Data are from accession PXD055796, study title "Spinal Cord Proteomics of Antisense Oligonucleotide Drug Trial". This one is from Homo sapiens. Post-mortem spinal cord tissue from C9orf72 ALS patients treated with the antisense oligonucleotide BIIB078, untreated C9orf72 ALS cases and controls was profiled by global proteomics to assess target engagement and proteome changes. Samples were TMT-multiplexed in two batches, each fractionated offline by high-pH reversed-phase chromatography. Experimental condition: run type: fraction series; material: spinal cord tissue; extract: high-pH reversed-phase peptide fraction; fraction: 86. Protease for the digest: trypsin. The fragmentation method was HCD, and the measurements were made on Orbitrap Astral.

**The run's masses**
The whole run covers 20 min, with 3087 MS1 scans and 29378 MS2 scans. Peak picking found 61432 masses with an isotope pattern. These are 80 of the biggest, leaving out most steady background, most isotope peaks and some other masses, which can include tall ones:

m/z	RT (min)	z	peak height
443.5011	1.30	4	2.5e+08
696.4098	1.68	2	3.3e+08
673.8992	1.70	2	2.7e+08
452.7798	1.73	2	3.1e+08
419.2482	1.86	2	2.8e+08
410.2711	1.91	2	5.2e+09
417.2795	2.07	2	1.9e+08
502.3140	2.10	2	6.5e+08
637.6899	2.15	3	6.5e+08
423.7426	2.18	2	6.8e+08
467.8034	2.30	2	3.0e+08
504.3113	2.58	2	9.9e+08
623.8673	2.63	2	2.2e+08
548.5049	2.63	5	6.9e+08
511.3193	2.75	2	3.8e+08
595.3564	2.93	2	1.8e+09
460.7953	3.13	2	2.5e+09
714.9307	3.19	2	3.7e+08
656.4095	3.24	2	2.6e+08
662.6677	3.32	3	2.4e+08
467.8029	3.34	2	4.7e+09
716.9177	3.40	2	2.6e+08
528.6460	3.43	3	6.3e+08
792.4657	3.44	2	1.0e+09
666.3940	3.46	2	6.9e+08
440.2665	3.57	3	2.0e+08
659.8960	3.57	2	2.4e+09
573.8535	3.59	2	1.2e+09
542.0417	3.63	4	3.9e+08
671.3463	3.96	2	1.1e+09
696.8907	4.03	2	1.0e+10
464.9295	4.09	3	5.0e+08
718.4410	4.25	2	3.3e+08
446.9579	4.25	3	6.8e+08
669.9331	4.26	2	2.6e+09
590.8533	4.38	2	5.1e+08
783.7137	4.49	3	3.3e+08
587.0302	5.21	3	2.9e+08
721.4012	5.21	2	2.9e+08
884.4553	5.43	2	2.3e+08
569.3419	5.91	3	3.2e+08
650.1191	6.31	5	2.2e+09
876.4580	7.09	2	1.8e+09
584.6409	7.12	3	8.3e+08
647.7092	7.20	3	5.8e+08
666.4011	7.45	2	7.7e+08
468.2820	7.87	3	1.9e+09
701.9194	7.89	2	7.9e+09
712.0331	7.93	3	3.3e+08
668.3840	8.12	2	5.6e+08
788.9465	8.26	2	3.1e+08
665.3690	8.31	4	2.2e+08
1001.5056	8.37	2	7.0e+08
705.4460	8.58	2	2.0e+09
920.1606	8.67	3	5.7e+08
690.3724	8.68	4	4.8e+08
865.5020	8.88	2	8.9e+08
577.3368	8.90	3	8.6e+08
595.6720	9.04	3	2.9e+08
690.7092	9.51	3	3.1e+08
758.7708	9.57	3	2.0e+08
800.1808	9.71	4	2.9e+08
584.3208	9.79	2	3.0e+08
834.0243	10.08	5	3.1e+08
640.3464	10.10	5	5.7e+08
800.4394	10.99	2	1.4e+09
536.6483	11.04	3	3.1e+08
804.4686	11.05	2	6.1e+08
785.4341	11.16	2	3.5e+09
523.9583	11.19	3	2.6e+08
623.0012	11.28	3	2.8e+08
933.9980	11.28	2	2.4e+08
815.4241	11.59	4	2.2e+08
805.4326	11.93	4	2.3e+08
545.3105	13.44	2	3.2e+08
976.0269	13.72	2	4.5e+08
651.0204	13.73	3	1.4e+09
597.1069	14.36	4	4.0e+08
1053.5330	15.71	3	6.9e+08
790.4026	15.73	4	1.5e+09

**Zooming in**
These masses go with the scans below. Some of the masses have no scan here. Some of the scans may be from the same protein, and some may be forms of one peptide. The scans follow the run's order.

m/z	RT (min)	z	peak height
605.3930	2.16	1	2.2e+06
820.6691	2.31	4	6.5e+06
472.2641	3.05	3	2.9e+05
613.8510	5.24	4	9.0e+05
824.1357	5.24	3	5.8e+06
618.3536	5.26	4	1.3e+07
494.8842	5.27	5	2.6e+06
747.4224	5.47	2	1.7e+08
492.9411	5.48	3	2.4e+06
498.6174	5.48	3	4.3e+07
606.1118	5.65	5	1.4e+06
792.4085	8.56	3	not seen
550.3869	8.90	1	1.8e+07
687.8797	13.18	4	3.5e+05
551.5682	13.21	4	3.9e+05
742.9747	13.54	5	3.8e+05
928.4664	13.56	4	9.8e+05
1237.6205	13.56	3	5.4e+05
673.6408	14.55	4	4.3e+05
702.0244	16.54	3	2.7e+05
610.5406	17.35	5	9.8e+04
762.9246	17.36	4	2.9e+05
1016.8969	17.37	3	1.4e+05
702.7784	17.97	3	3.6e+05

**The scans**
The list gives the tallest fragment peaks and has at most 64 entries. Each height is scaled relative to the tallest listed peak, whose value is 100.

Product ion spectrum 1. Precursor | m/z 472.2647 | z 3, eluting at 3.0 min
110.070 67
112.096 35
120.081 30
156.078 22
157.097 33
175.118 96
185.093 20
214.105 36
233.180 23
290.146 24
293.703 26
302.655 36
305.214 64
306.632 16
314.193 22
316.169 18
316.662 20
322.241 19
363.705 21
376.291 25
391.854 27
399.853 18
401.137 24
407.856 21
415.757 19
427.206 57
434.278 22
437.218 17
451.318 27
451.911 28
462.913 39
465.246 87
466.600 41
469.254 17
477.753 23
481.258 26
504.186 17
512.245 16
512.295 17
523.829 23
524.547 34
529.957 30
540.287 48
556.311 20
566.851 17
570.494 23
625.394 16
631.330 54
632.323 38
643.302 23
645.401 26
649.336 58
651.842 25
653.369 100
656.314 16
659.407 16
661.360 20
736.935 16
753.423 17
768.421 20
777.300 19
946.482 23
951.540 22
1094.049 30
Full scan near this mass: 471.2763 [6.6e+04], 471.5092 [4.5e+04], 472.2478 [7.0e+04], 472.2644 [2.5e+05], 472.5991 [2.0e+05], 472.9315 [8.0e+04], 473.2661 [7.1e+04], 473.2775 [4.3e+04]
Interpretation: [TMTpro]-C[Carbamidomethyl]PSIILHDR (prob. 0.99)
Ion assignments: 175.12 = y1 | 290.15 = y2 | 427.21 = y3 | 214.11 = y3 2+ | 540.29 = y4 | 653.37 = y5 | 465.25 = b1 | 649.34 = b3 | 631.33 = b3-H2O | 110.07 = Imm-H | 305.21 = intact tag

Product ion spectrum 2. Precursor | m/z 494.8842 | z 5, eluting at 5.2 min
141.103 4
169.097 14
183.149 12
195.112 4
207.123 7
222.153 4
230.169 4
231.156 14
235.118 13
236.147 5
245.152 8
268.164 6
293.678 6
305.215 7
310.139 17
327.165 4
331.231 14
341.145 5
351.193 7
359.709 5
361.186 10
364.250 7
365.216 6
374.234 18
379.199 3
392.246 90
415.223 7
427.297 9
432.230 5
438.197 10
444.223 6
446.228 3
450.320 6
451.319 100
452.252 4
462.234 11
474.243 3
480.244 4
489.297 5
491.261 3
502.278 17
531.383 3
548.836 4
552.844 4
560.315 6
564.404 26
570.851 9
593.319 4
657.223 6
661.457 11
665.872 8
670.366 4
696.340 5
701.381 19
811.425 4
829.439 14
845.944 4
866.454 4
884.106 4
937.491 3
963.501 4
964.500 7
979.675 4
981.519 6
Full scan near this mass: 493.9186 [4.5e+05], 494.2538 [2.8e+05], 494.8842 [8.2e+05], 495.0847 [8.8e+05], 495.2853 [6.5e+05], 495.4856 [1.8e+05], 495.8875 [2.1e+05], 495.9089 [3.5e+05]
Interpretation: [TMTpro]-SPPDQPAVPHPPPSTPIK[TMTpro] (prob. 0.99)
Ion assignments: 451.32 = y1 | 564.40 = y2 | 661.46 = y3 | 331.23 = y3 2+ | 570.85 = y8 2+ | 392.25 = b1 | 489.30 = b2 | 701.38 = b4 | 829.44 = b5 | 845.94 = b14-H2O 2+ | 364.25 = a1 | 141.10 = internal PA-CO | 169.10 = internal PA | 195.11 = internal PP | 207.12 = internal PH-CO | 235.12 = internal PH | 268.16 = internal PAV | 310.14 = internal PPD | 341.15 = internal PDQ | 365.22 = internal PAVP | 379.20 = internal PPPS | 438.20 = internal PPDQ | 480.24 = internal PPPST | 502.28 = internal PAVPH | 305.22 = intact tag

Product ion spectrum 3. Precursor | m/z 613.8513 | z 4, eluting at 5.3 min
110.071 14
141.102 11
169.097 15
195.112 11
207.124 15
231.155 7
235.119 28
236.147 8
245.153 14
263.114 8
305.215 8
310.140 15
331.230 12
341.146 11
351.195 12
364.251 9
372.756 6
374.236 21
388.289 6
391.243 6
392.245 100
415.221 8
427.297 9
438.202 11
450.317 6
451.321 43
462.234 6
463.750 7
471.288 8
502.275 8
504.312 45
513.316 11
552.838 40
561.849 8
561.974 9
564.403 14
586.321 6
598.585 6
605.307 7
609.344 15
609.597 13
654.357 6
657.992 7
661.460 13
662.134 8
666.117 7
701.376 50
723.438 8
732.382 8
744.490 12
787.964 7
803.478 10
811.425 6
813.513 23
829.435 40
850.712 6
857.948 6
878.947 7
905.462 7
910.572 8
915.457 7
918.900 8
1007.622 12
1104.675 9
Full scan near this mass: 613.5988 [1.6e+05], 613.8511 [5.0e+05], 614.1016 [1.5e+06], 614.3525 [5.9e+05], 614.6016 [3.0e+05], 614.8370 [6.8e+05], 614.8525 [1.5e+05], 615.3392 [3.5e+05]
Relative to scan 2, this peptide measures about 18.01 Da lighter. Shared peaks include that scan's b1, b4, b5, y1, y2, y3 and y3 2+. Shifted by that mass, divided by the ion's charge: that scan's y8 2+ to 561.85.
Interpretation: [TMTpro]-SPPDQPAVPHPPPST[Dehydrated]PIK[TMTpro] (prob. 0.80); or [TMTpro]-SPPDQPAVPHPPPS[Dehydrated]TPIK[TMTpro] (prob. 0.10)
Ion assignments (top candidate): 451.32 = y1 | 564.40 = y2 | 661.46 = y3 | 331.23 = y3 2+ | 744.49 = y4 | 372.76 = y4 2+ | 513.32 = y7 2+ | 561.85 = y8 2+ | 392.25 = b1 | 701.38 = b4 | 829.44 = b5 | 811.43 = b13 2+ | 813.51 = y5-H2O | 910.57 = y6-H2O | 1007.62 = y7-H2O | 504.31 = y7-H2O 2+ | 1104.68 = y8-H2O | 552.84 = y8-H2O 2+ | 803.48 = y13-H2O 2+ | 471.29 = b2-H2O | 364.25 = a1 | 609.34 = p-H2O 4+ | 609.60 = p-NH3 4+ | 141.10 = internal PA-CO | 169.10 = internal PA | 195.11 = internal PP | 207.12 = internal PH-CO | 235.12 = internal PH | 310.14 = internal PPD | 341.15 = internal PDQ | 462.23 = internal PPPST[Dehydrated] | 502.28 = internal PAVPH | 110.07 = Imm-H | 305.22 = intact tag

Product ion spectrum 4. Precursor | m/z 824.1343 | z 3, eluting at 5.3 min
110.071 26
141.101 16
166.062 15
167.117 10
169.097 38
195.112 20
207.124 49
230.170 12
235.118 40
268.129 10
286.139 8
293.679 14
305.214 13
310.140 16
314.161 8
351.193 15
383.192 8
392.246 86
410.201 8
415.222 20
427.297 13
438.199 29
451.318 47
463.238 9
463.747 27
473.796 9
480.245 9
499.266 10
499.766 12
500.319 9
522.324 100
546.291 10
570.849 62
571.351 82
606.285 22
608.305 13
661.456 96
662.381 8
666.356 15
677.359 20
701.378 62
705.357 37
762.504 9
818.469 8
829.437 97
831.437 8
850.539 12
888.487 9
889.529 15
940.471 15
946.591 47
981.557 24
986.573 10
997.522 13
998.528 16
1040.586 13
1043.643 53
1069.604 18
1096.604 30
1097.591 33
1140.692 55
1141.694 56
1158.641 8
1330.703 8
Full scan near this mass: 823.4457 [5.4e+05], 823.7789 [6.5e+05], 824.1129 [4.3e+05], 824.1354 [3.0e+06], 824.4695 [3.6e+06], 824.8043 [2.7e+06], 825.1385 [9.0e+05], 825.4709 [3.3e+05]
The same neutral mass as scan 2, at another charge and at about the same time. The peaks in common include that scan's b1, b4, b5, y1, y3 and y8 2+.
Interpretation: [TMTpro]-SPPDQPAVPHPPPSTPIK[TMTpro] (prob. 0.99)
Ion assignments: 451.32 = y1 | 661.46 = y3 | 762.50 = y4 | 946.59 = y6 | 473.80 = y6 2+ | 1043.64 = y7 | 522.32 = y7 2+ | 1140.69 = y8 | 570.85 = y8 2+ | 392.25 = b1 | 701.38 = b4 | 829.44 = b5 | 997.52 = b7 | 1096.60 = b8 | 1330.70 = b10 | 818.47 = p-NH3 3+ | 141.10 = internal PA-CO | 167.12 = internal PP-CO | 169.10 = internal PA | 195.11 = internal PP | 207.12 = internal PH-CO | 235.12 = internal PH | 268.13 = internal PST-H2O | 286.14 = internal PST | 310.14 = internal PPD | 383.19 = internal PPST | 438.20 = internal PPDQ | 480.25 = internal PPPST | 606.29 = internal PPDQPA | 608.31 = internal PDQPAV | 110.07 = Imm-H | 305.21 = intact tag | 571.35 = y8 2+ iso1 | 998.53 = b7 iso1 | 1141.69 = y8 iso1

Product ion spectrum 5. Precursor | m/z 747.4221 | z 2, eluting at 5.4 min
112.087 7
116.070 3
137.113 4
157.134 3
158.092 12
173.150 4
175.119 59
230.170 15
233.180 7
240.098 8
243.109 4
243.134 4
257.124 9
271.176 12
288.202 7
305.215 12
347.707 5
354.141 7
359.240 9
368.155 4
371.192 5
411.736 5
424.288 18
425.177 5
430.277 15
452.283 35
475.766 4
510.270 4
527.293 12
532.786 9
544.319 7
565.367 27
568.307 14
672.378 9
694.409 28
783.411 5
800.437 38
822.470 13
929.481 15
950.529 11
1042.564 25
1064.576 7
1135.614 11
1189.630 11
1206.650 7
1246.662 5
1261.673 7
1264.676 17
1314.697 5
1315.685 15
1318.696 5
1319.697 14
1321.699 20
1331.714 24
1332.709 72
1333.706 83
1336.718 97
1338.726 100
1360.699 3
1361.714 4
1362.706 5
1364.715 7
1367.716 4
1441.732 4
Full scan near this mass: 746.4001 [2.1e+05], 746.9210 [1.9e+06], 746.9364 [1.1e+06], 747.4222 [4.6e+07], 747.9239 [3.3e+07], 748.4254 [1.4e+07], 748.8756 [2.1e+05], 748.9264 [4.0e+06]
Interpretation: [TMTpro]-FLEQQNAALR (prob. 0.99)
Ion assignments: 175.12 = y1 | 288.20 = y2 | 359.24 = y3 | 430.28 = y4 | 544.32 = y5 | 672.38 = y6 | 800.44 = y7 | 929.48 = y8 | 1042.56 = y9 | 452.28 = b1 | 565.37 = b2 | 694.41 = b3 | 822.47 = b4 | 950.53 = b5 | 1064.58 = b6 | 1135.61 = b7 | 1206.65 = b8 | 158.09 = y1-NH3 | 271.18 = y2-NH3 | 527.29 = y5-NH3 | 783.41 = y7-NH3 | 424.29 = a1 | 257.12 = internal NAA | 371.19 = internal LEQ | 112.09 = Imm-R-NH3 | 305.22 = intact tag

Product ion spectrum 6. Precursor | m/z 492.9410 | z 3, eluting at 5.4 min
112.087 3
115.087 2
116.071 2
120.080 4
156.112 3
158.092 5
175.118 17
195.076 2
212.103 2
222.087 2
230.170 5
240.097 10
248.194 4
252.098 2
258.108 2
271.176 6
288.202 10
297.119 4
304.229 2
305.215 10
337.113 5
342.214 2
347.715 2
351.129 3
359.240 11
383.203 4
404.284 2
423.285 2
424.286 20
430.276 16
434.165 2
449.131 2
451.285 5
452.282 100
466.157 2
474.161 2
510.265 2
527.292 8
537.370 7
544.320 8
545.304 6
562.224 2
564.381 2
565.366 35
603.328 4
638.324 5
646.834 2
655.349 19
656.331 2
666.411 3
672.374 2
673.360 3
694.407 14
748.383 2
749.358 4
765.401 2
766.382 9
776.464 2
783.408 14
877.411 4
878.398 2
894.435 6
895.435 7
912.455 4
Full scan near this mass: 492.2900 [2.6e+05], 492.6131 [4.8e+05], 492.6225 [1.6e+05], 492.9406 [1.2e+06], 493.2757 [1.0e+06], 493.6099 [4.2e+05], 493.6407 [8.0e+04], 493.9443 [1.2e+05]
Interpretation: [TMTpro]-FLEQQN[Ammonia-loss]AALR (prob. 0.40); or [TMTpro]-FLEQQ[Ammonia-loss]NAALR (prob. 0.25); or [TMTpro]-FLEQ[Ammonia-loss]QNAALR (prob. 0.05)
Ion assignments (top candidate): 175.12 = y1 | 288.20 = y2 | 359.24 = y3 | 430.28 = y4 | 527.29 = y5 | 655.35 = y6 | 783.41 = y7 | 912.46 = y8 | 452.28 = b1 | 565.37 = b2 | 694.41 = b3 | 158.09 = y1-NH3 | 271.18 = y2-NH3 | 342.21 = y3-NH3 | 510.27 = y5-NH3 | 638.32 = y6-NH3 | 766.38 = y7-NH3 | 894.44 = y8-H2O | 424.29 = a1 | 537.37 = a2 | 666.41 = a3 | 240.10 = internal N[Ammonia-loss]AA | 258.11 = internal EQ | 297.12 = internal QN[Ammonia-loss]A | 112.09 = Imm-R-NH3 | 120.08 = Imm-F | 305.22 = intact tag

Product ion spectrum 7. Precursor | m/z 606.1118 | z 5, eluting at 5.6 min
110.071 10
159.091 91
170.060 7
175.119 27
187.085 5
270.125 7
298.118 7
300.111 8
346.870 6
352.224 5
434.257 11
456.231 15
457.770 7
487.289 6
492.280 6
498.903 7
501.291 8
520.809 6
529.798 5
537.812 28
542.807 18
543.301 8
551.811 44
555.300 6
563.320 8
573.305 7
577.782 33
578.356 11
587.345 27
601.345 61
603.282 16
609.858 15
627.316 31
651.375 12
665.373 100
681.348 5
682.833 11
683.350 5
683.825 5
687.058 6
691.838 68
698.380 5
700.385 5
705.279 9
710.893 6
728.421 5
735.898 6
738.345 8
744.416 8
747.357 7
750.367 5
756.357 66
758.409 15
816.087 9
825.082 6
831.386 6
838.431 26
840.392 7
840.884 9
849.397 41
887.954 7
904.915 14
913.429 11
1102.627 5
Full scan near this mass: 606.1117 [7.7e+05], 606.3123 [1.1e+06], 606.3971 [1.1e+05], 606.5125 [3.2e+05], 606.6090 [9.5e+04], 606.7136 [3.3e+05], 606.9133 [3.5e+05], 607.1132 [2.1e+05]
Interpretation: [TMTpro]-EIRPNSTVQWEEVC[Carbamidomethyl]RPWVSGHR (prob. 0.99)
Ion assignments: 175.12 = y1 | 456.23 = y4 | 555.30 = y5 | 838.43 = y7 | 577.78 = y9 2+ | 627.32 = y10 2+ | 691.84 = y11 2+ | 756.36 = y12 2+ | 849.40 = y13 2+ | 913.43 = y14 2+ | 434.26 = b1 | 352.22 = b3 2+ | 457.77 = b5 2+ | 501.29 = b6 2+ | 1102.63 = b7 | 551.81 = b7 2+ | 601.35 = b8 2+ | 665.37 = b9 2+ | 758.41 = b10 2+ | 682.83 = y11-H2O 2+ | 747.36 = y12-H2O 2+ | 840.39 = y13-H2O 2+ | 840.88 = y13-NH3 2+ | 904.92 = y14-NH3 2+ | 492.28 = b6-H2O 2+ | 542.81 = b7-H2O 2+ | 543.30 = b7-NH3 2+ | 110.07 = Imm-H | 159.09 = Imm-W

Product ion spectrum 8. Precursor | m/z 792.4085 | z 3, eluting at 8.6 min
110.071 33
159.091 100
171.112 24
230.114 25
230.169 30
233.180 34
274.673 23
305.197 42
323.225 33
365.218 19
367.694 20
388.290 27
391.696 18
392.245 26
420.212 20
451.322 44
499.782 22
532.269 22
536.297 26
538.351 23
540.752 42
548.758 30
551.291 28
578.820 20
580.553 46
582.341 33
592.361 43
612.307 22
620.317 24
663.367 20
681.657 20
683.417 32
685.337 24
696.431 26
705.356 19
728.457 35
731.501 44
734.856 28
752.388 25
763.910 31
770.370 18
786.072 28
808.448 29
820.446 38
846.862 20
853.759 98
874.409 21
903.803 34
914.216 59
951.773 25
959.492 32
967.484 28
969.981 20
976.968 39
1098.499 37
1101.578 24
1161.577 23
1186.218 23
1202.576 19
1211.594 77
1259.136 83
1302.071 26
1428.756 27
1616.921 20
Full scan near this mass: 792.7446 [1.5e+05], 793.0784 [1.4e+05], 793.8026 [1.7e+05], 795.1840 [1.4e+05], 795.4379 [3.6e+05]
Interpretation: [TMTpro]-SLSC[Carbamidomethyl]SDSGLWAVEGGNK[TMTpro] (prob. 0.85)
Ion assignments: 451.32 = y1 | 808.45 = y5 | 392.25 = b1 | 592.36 = b3 | 752.39 = b4 | 1098.50 = b8 | 1211.59 = b9 | 274.67 = y2-NH3 2+ | 159.09 = Imm-W

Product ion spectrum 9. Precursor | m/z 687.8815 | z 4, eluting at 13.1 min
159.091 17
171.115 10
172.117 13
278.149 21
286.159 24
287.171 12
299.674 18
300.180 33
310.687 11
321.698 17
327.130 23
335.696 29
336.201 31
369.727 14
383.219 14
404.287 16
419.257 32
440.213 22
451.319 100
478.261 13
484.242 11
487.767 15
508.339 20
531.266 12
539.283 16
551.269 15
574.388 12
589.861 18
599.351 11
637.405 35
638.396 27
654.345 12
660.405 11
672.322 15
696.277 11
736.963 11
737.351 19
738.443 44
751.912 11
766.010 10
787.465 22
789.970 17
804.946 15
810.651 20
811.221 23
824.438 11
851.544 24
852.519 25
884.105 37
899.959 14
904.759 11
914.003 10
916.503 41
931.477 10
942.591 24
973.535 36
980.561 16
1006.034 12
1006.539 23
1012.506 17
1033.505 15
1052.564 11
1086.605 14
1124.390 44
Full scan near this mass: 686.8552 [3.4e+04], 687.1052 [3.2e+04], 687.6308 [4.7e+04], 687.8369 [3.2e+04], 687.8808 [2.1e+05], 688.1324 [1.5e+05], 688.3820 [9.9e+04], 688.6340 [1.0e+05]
Interpretation: [TMTpro]-NPTAVEGLGSEPDNLVITWK[TMTpro] (prob. 0.90)
Ion assignments: 451.32 = y1 | 637.41 = y2 | 738.44 = y3 | 369.73 = y3 2+ | 851.54 = y4 | 419.26 = b1 | 787.47 = b5 | 916.50 = b6 | 973.54 = b7 | 1086.61 = b8 | 310.69 = y2-NH3 2+ | 599.35 = b3-H2O | 327.13 = internal PDN | 440.21 = internal PDNL | 539.28 = internal PDNLV | 159.09 = Imm-W

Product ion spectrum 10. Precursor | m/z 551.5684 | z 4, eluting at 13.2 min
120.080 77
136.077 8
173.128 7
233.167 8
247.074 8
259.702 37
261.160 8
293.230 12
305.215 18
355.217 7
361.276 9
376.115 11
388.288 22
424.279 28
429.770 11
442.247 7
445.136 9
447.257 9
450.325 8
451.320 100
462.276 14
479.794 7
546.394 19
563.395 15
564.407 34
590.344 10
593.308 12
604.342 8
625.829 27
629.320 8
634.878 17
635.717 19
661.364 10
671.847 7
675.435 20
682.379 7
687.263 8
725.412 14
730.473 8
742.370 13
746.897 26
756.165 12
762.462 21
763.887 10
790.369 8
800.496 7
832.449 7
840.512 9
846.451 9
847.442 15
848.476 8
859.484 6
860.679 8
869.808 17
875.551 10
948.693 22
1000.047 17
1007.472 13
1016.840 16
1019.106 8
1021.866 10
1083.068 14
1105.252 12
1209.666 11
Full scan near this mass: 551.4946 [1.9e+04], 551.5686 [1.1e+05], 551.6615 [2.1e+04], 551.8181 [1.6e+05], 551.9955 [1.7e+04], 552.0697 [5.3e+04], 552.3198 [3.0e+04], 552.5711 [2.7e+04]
Interpretation: K[TMTpro]IESLMDEIEFLK[TMTpro] (prob. 0.95)
Ion assignments: 451.32 = y1 | 564.41 = y2 | 840.51 = y4 | 546.39 = b2 | 675.44 = b3 | 762.46 = b4 | 875.55 = b5 | 625.83 = b8 2+ | 682.38 = b9 2+ | 746.90 = b10 2+ | 429.77 = b5-NH3 2+ | 376.12 = internal MDE | 120.08 = Imm-F | 305.22 = intact tag

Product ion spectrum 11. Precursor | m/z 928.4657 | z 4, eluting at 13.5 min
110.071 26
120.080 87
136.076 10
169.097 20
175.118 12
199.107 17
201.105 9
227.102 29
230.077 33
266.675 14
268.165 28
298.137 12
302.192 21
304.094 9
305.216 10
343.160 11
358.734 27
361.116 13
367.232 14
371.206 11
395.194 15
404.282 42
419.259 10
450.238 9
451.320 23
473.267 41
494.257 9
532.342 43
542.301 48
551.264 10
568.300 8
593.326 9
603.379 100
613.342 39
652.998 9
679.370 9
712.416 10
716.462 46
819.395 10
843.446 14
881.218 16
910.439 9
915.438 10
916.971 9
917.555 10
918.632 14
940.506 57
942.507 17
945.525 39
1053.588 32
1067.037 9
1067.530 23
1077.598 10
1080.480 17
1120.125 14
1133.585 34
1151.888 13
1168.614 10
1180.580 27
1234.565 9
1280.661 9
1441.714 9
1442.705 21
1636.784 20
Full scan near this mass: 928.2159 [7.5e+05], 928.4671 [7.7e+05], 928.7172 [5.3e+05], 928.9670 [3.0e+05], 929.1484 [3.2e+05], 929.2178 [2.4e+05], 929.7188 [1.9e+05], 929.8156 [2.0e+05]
Interpretation: [TMTpro]-VQALNDMGFAPEPAVVMGHSGEDLPMVAPGNVR via the M+1 peak (prob. 0.99)
Ion assignments: 175.12 = y1 | 542.30 = y5 | 613.34 = y6 | 712.42 = y7 | 843.45 = y8 | 940.51 = y9 | 1053.59 = y10 | 1168.61 = y11 | 1441.71 = y14 | 1067.04 = y21 2+ | 404.28 = b1 | 532.34 = b2 | 603.38 = b3 | 716.46 = b4 | 945.53 = b6 | 1133.59 = b8 | 1280.66 = b9 | 371.21 = y3-NH3 | 169.10 = internal AP | 199.11 = internal PE-CO | 227.10 = internal PE | 230.08 = internal ND | 268.17 = internal PAV | 298.14 = internal APE | 304.09 = internal DMG | 343.16 = internal LND | 361.12 = internal NDM | 367.23 = internal PAVV | 395.19 = internal APEP | 494.26 = internal PEPAV | 593.33 = internal PEPAVV | 110.07 = Imm-H | 120.08 = Imm-F | 305.22 = intact tag | 1067.53 = y21 2+ iso1

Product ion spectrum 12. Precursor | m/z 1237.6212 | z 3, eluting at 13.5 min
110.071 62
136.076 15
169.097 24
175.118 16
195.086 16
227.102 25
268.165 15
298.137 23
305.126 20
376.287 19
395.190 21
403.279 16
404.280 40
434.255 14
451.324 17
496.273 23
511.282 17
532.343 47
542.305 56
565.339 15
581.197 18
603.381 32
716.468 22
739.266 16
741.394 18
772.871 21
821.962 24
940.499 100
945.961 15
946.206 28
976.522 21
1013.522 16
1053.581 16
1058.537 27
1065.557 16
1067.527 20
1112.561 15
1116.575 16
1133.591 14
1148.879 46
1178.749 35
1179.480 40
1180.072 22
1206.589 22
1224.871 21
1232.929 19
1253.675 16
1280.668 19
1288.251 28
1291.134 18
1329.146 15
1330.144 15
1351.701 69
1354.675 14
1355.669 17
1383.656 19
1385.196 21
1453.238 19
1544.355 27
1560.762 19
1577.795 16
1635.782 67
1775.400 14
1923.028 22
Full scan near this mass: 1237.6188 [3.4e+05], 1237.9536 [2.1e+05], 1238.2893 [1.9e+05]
Interpretation: [TMTpro]-VQALNDMGFAPEPAVVMGHSGEDLPMVAPGNVR via the M+1 peak (prob. 0.90)
Ion assignments: 175.12 = y1 | 542.31 = y5 | 940.50 = y9 | 1053.58 = y10 | 1354.68 = y13 | 1635.78 = y16 | 1180.07 = y23 2+ | 404.28 = b1 | 532.34 = b2 | 603.38 = b3 | 716.47 = b4 | 1133.59 = b8 | 1280.67 = b9 | 1351.70 = b10 | 1577.80 = b12 | 1329.15 = b23 2+ | 1058.54 = y21-NH3 2+ | 1206.59 = y24-H2O 2+ | 1116.58 = b8-NH3 | 1560.76 = b12-NH3 | 376.29 = a1 | 169.10 = internal AP | 195.09 = internal GH | 227.10 = internal PE | 268.17 = internal PAV | 298.14 = internal APE | 395.19 = internal APEP | 110.07 = Imm-H | 1355.67 = y13 iso1

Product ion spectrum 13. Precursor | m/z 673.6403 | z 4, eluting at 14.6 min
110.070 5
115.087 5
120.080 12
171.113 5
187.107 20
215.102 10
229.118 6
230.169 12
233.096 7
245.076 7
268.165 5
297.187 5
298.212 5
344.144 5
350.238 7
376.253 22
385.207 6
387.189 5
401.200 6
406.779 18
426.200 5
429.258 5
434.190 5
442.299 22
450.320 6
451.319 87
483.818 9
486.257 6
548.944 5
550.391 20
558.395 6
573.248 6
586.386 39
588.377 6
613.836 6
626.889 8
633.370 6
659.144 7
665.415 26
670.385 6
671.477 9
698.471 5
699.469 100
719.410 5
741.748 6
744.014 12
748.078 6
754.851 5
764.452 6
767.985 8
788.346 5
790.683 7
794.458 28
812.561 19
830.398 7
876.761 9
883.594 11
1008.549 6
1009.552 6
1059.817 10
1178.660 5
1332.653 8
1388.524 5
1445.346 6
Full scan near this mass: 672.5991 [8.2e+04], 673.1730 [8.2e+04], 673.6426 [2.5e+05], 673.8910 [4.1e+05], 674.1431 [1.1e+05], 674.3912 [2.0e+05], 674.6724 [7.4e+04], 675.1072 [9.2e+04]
Interpretation: [TMTpro]-APILIATDVASRGLDVEDVK[TMTpro] via the M+1 peak (prob. 0.90)
Ion assignments: 451.32 = y1 | 550.39 = y2 | 665.42 = y3 | 794.46 = y4 | 1008.55 = y6 | 1178.66 = y8 | 376.25 = b1 | 586.39 = b3 | 699.47 = b4 | 812.56 = b5 | 883.59 = b6 | 558.40 = a3 | 671.48 = a4 | 171.11 = internal VA | 187.11 = internal DV-CO | 215.10 = internal DV | 229.12 = internal LD | 245.08 = internal ED | 298.21 = internal LIA | 344.14 = internal DVE | 385.21 = internal GLDV | 387.19 = internal ATDV | 401.20 = internal IATD | 1009.55 = y6 iso1

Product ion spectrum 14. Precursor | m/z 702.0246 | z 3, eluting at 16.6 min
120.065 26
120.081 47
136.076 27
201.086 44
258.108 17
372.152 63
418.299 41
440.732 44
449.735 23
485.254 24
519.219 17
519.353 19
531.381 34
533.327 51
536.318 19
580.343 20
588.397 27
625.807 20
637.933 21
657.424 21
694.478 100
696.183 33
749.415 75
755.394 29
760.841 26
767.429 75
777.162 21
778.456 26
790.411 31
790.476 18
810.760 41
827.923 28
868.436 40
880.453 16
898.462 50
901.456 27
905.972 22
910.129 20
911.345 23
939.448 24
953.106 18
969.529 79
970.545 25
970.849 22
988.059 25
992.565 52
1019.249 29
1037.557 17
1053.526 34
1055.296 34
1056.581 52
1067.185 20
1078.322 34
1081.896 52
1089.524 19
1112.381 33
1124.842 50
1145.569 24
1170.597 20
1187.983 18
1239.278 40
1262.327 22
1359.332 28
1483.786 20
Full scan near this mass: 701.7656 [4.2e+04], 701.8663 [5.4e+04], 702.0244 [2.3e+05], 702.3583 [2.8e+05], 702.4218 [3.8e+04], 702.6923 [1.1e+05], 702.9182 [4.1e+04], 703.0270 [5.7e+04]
Interpretation: [TMTpro]-LDFSMAEALNQEFLAT (prob. 0.80)
Ion assignments: 120.07 = y1 | 418.30 = b1 | 533.33 = b2 | 767.43 = b4 | 898.46 = b5 | 749.42 = b4-H2O | 880.45 = b5-H2O | 120.08 = Imm-F

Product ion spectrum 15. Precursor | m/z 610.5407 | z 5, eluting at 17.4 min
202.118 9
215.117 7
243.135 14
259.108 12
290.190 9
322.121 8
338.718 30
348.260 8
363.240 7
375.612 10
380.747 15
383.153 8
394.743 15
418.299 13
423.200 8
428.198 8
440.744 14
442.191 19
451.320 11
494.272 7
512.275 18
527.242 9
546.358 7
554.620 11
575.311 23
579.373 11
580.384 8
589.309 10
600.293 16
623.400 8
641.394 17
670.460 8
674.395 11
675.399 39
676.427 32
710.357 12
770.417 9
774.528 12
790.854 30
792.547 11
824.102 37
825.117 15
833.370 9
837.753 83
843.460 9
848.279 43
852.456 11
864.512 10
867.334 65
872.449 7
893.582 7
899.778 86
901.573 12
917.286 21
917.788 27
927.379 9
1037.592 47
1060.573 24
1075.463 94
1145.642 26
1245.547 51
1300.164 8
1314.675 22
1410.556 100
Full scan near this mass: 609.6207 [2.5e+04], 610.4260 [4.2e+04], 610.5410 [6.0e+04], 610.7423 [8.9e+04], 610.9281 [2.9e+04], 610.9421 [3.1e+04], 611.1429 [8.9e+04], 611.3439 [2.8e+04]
Interpretation: [TMTpro]-IQEIIEDLEAQVTLEC[Carbamidomethyl]AIPQK[TMTpro] (prob. 0.90)
Ion assignments: 451.32 = y1 | 579.37 = y2 | 290.19 = y2 2+ | 676.43 = y3 | 338.72 = y3 2+ | 575.31 = y7 2+ | 418.30 = b1 | 546.36 = b2 | 675.40 = b3 | 901.57 = b5 | 1145.64 = b7

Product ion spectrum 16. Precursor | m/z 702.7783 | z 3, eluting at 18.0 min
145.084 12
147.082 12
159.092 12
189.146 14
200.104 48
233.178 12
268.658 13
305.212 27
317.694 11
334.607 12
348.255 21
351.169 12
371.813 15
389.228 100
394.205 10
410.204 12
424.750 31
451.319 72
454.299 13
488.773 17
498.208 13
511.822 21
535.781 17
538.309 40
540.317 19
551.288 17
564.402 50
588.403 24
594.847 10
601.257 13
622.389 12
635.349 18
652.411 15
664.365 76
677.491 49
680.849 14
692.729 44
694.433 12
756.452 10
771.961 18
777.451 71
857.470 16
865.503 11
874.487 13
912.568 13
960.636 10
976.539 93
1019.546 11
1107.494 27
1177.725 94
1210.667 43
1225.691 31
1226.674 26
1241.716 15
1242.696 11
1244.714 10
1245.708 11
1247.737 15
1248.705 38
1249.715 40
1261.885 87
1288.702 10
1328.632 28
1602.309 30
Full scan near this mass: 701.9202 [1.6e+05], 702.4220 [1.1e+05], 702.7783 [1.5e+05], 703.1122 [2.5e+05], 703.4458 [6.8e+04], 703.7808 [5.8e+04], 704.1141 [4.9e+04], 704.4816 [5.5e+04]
Interpretation: [TMTpro]-MDILAQVLQILLK[TMTpro] (prob. 0.99)
Ion assignments: 451.32 = y1 | 564.40 = y2 | 677.49 = y3 | 551.29 = b2 | 664.37 = b3 | 777.45 = b4 | 976.54 = b6 | 454.30 = internal VLQI | 305.21 = intact tag

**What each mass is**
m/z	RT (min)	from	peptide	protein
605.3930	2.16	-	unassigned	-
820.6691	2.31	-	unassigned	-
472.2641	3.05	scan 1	[TMTpro]-C[Carbamidomethyl]PSIILHDR	PCYOX1
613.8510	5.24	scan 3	[TMTpro]-SPPDQPAVPHPPPST[Dehydrated]PIK[TMTpro] (site uncertain)	ADD1
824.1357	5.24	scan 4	[TMTpro]-SPPDQPAVPHPPPSTPIK[TMTpro]	ADD1
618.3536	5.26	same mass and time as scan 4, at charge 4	[TMTpro]-SPPDQPAVPHPPPSTPIK[TMTpro]	ADD1
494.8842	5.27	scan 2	[TMTpro]-SPPDQPAVPHPPPSTPIK[TMTpro]	ADD1
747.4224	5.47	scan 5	[TMTpro]-FLEQQNAALR	PRPH
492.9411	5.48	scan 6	[TMTpro]-FLEQQN[Ammonia-loss]AALR (only a guess)	PRPH, if the peptide is right
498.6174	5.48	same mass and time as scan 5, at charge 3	[TMTpro]-FLEQQNAALR	PRPH
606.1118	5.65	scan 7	[TMTpro]-EIRPNSTVQWEEVC[Carbamidomethyl]RPWVSGHR	F13A1
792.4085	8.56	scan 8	[TMTpro]-SLSC[Carbamidomethyl]SDSGLWAVEGGNK[TMTpro]	PCYOX1
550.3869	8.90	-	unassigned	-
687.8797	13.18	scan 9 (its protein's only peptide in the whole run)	[TMTpro]-NPTAVEGLGSEPDNLVITWK[TMTpro]	NRCAM (rests on one peptide)
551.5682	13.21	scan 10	K[TMTpro]IESLMDEIEFLK[TMTpro]	PRPH
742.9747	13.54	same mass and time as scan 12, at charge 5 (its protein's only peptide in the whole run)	[TMTpro]-VQALNDMGFAPEPAVVMGHSGEDLPMVAPGNVR via the M+1 peak	NRCAM (rests on one peptide)
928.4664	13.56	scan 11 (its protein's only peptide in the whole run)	[TMTpro]-VQALNDMGFAPEPAVVMGHSGEDLPMVAPGNVR via the M+1 peak	NRCAM (rests on one peptide)
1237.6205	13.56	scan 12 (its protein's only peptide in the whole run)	[TMTpro]-VQALNDMGFAPEPAVVMGHSGEDLPMVAPGNVR via the M+1 peak	NRCAM (rests on one peptide)
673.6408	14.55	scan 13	[TMTpro]-APILIATDVASRGLDVEDVK[TMTpro] via the M+1 peak	DDX5 (or a close relative)
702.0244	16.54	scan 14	[TMTpro]-LDFSMAEALNQEFLAT (uncertain)	PRPH, if the peptide is right
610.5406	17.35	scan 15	[TMTpro]-IQEIIEDLEAQVTLEC[Carbamidomethyl]AIPQK[TMTpro]	HDLBP
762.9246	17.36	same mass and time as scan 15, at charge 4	[TMTpro]-IQEIIEDLEAQVTLEC[Carbamidomethyl]AIPQK[TMTpro]	HDLBP
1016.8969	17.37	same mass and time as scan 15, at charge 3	[TMTpro]-IQEIIEDLEAQVTLEC[Carbamidomethyl]AIPQK[TMTpro]	HDLBP
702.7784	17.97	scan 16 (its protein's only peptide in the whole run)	[TMTpro]-MDILAQVLQILLK[TMTpro]	CUL1 (rests on one peptide)

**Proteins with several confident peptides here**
- Scans 1 and 8: 2 peptides of Prenylcysteine oxidase 1 (PCYOX1, Q9UHG3). These scans cover residues 239-255 and 445-453 of its 505 residues.
- Scans 5 and 10: 2 peptides of Peripherin (PRPH, P41219). These scans cover residues 117-126 and 217-229 of its 470 residues. Scans 6 and 14 may belong here too.
- Scans 9, 11 and 12: 2 peptides of Neuronal cell adhesion molecule (NRCAM, Q92823). These scans cover residues 749-768 and 821-853 of its 1304 residues.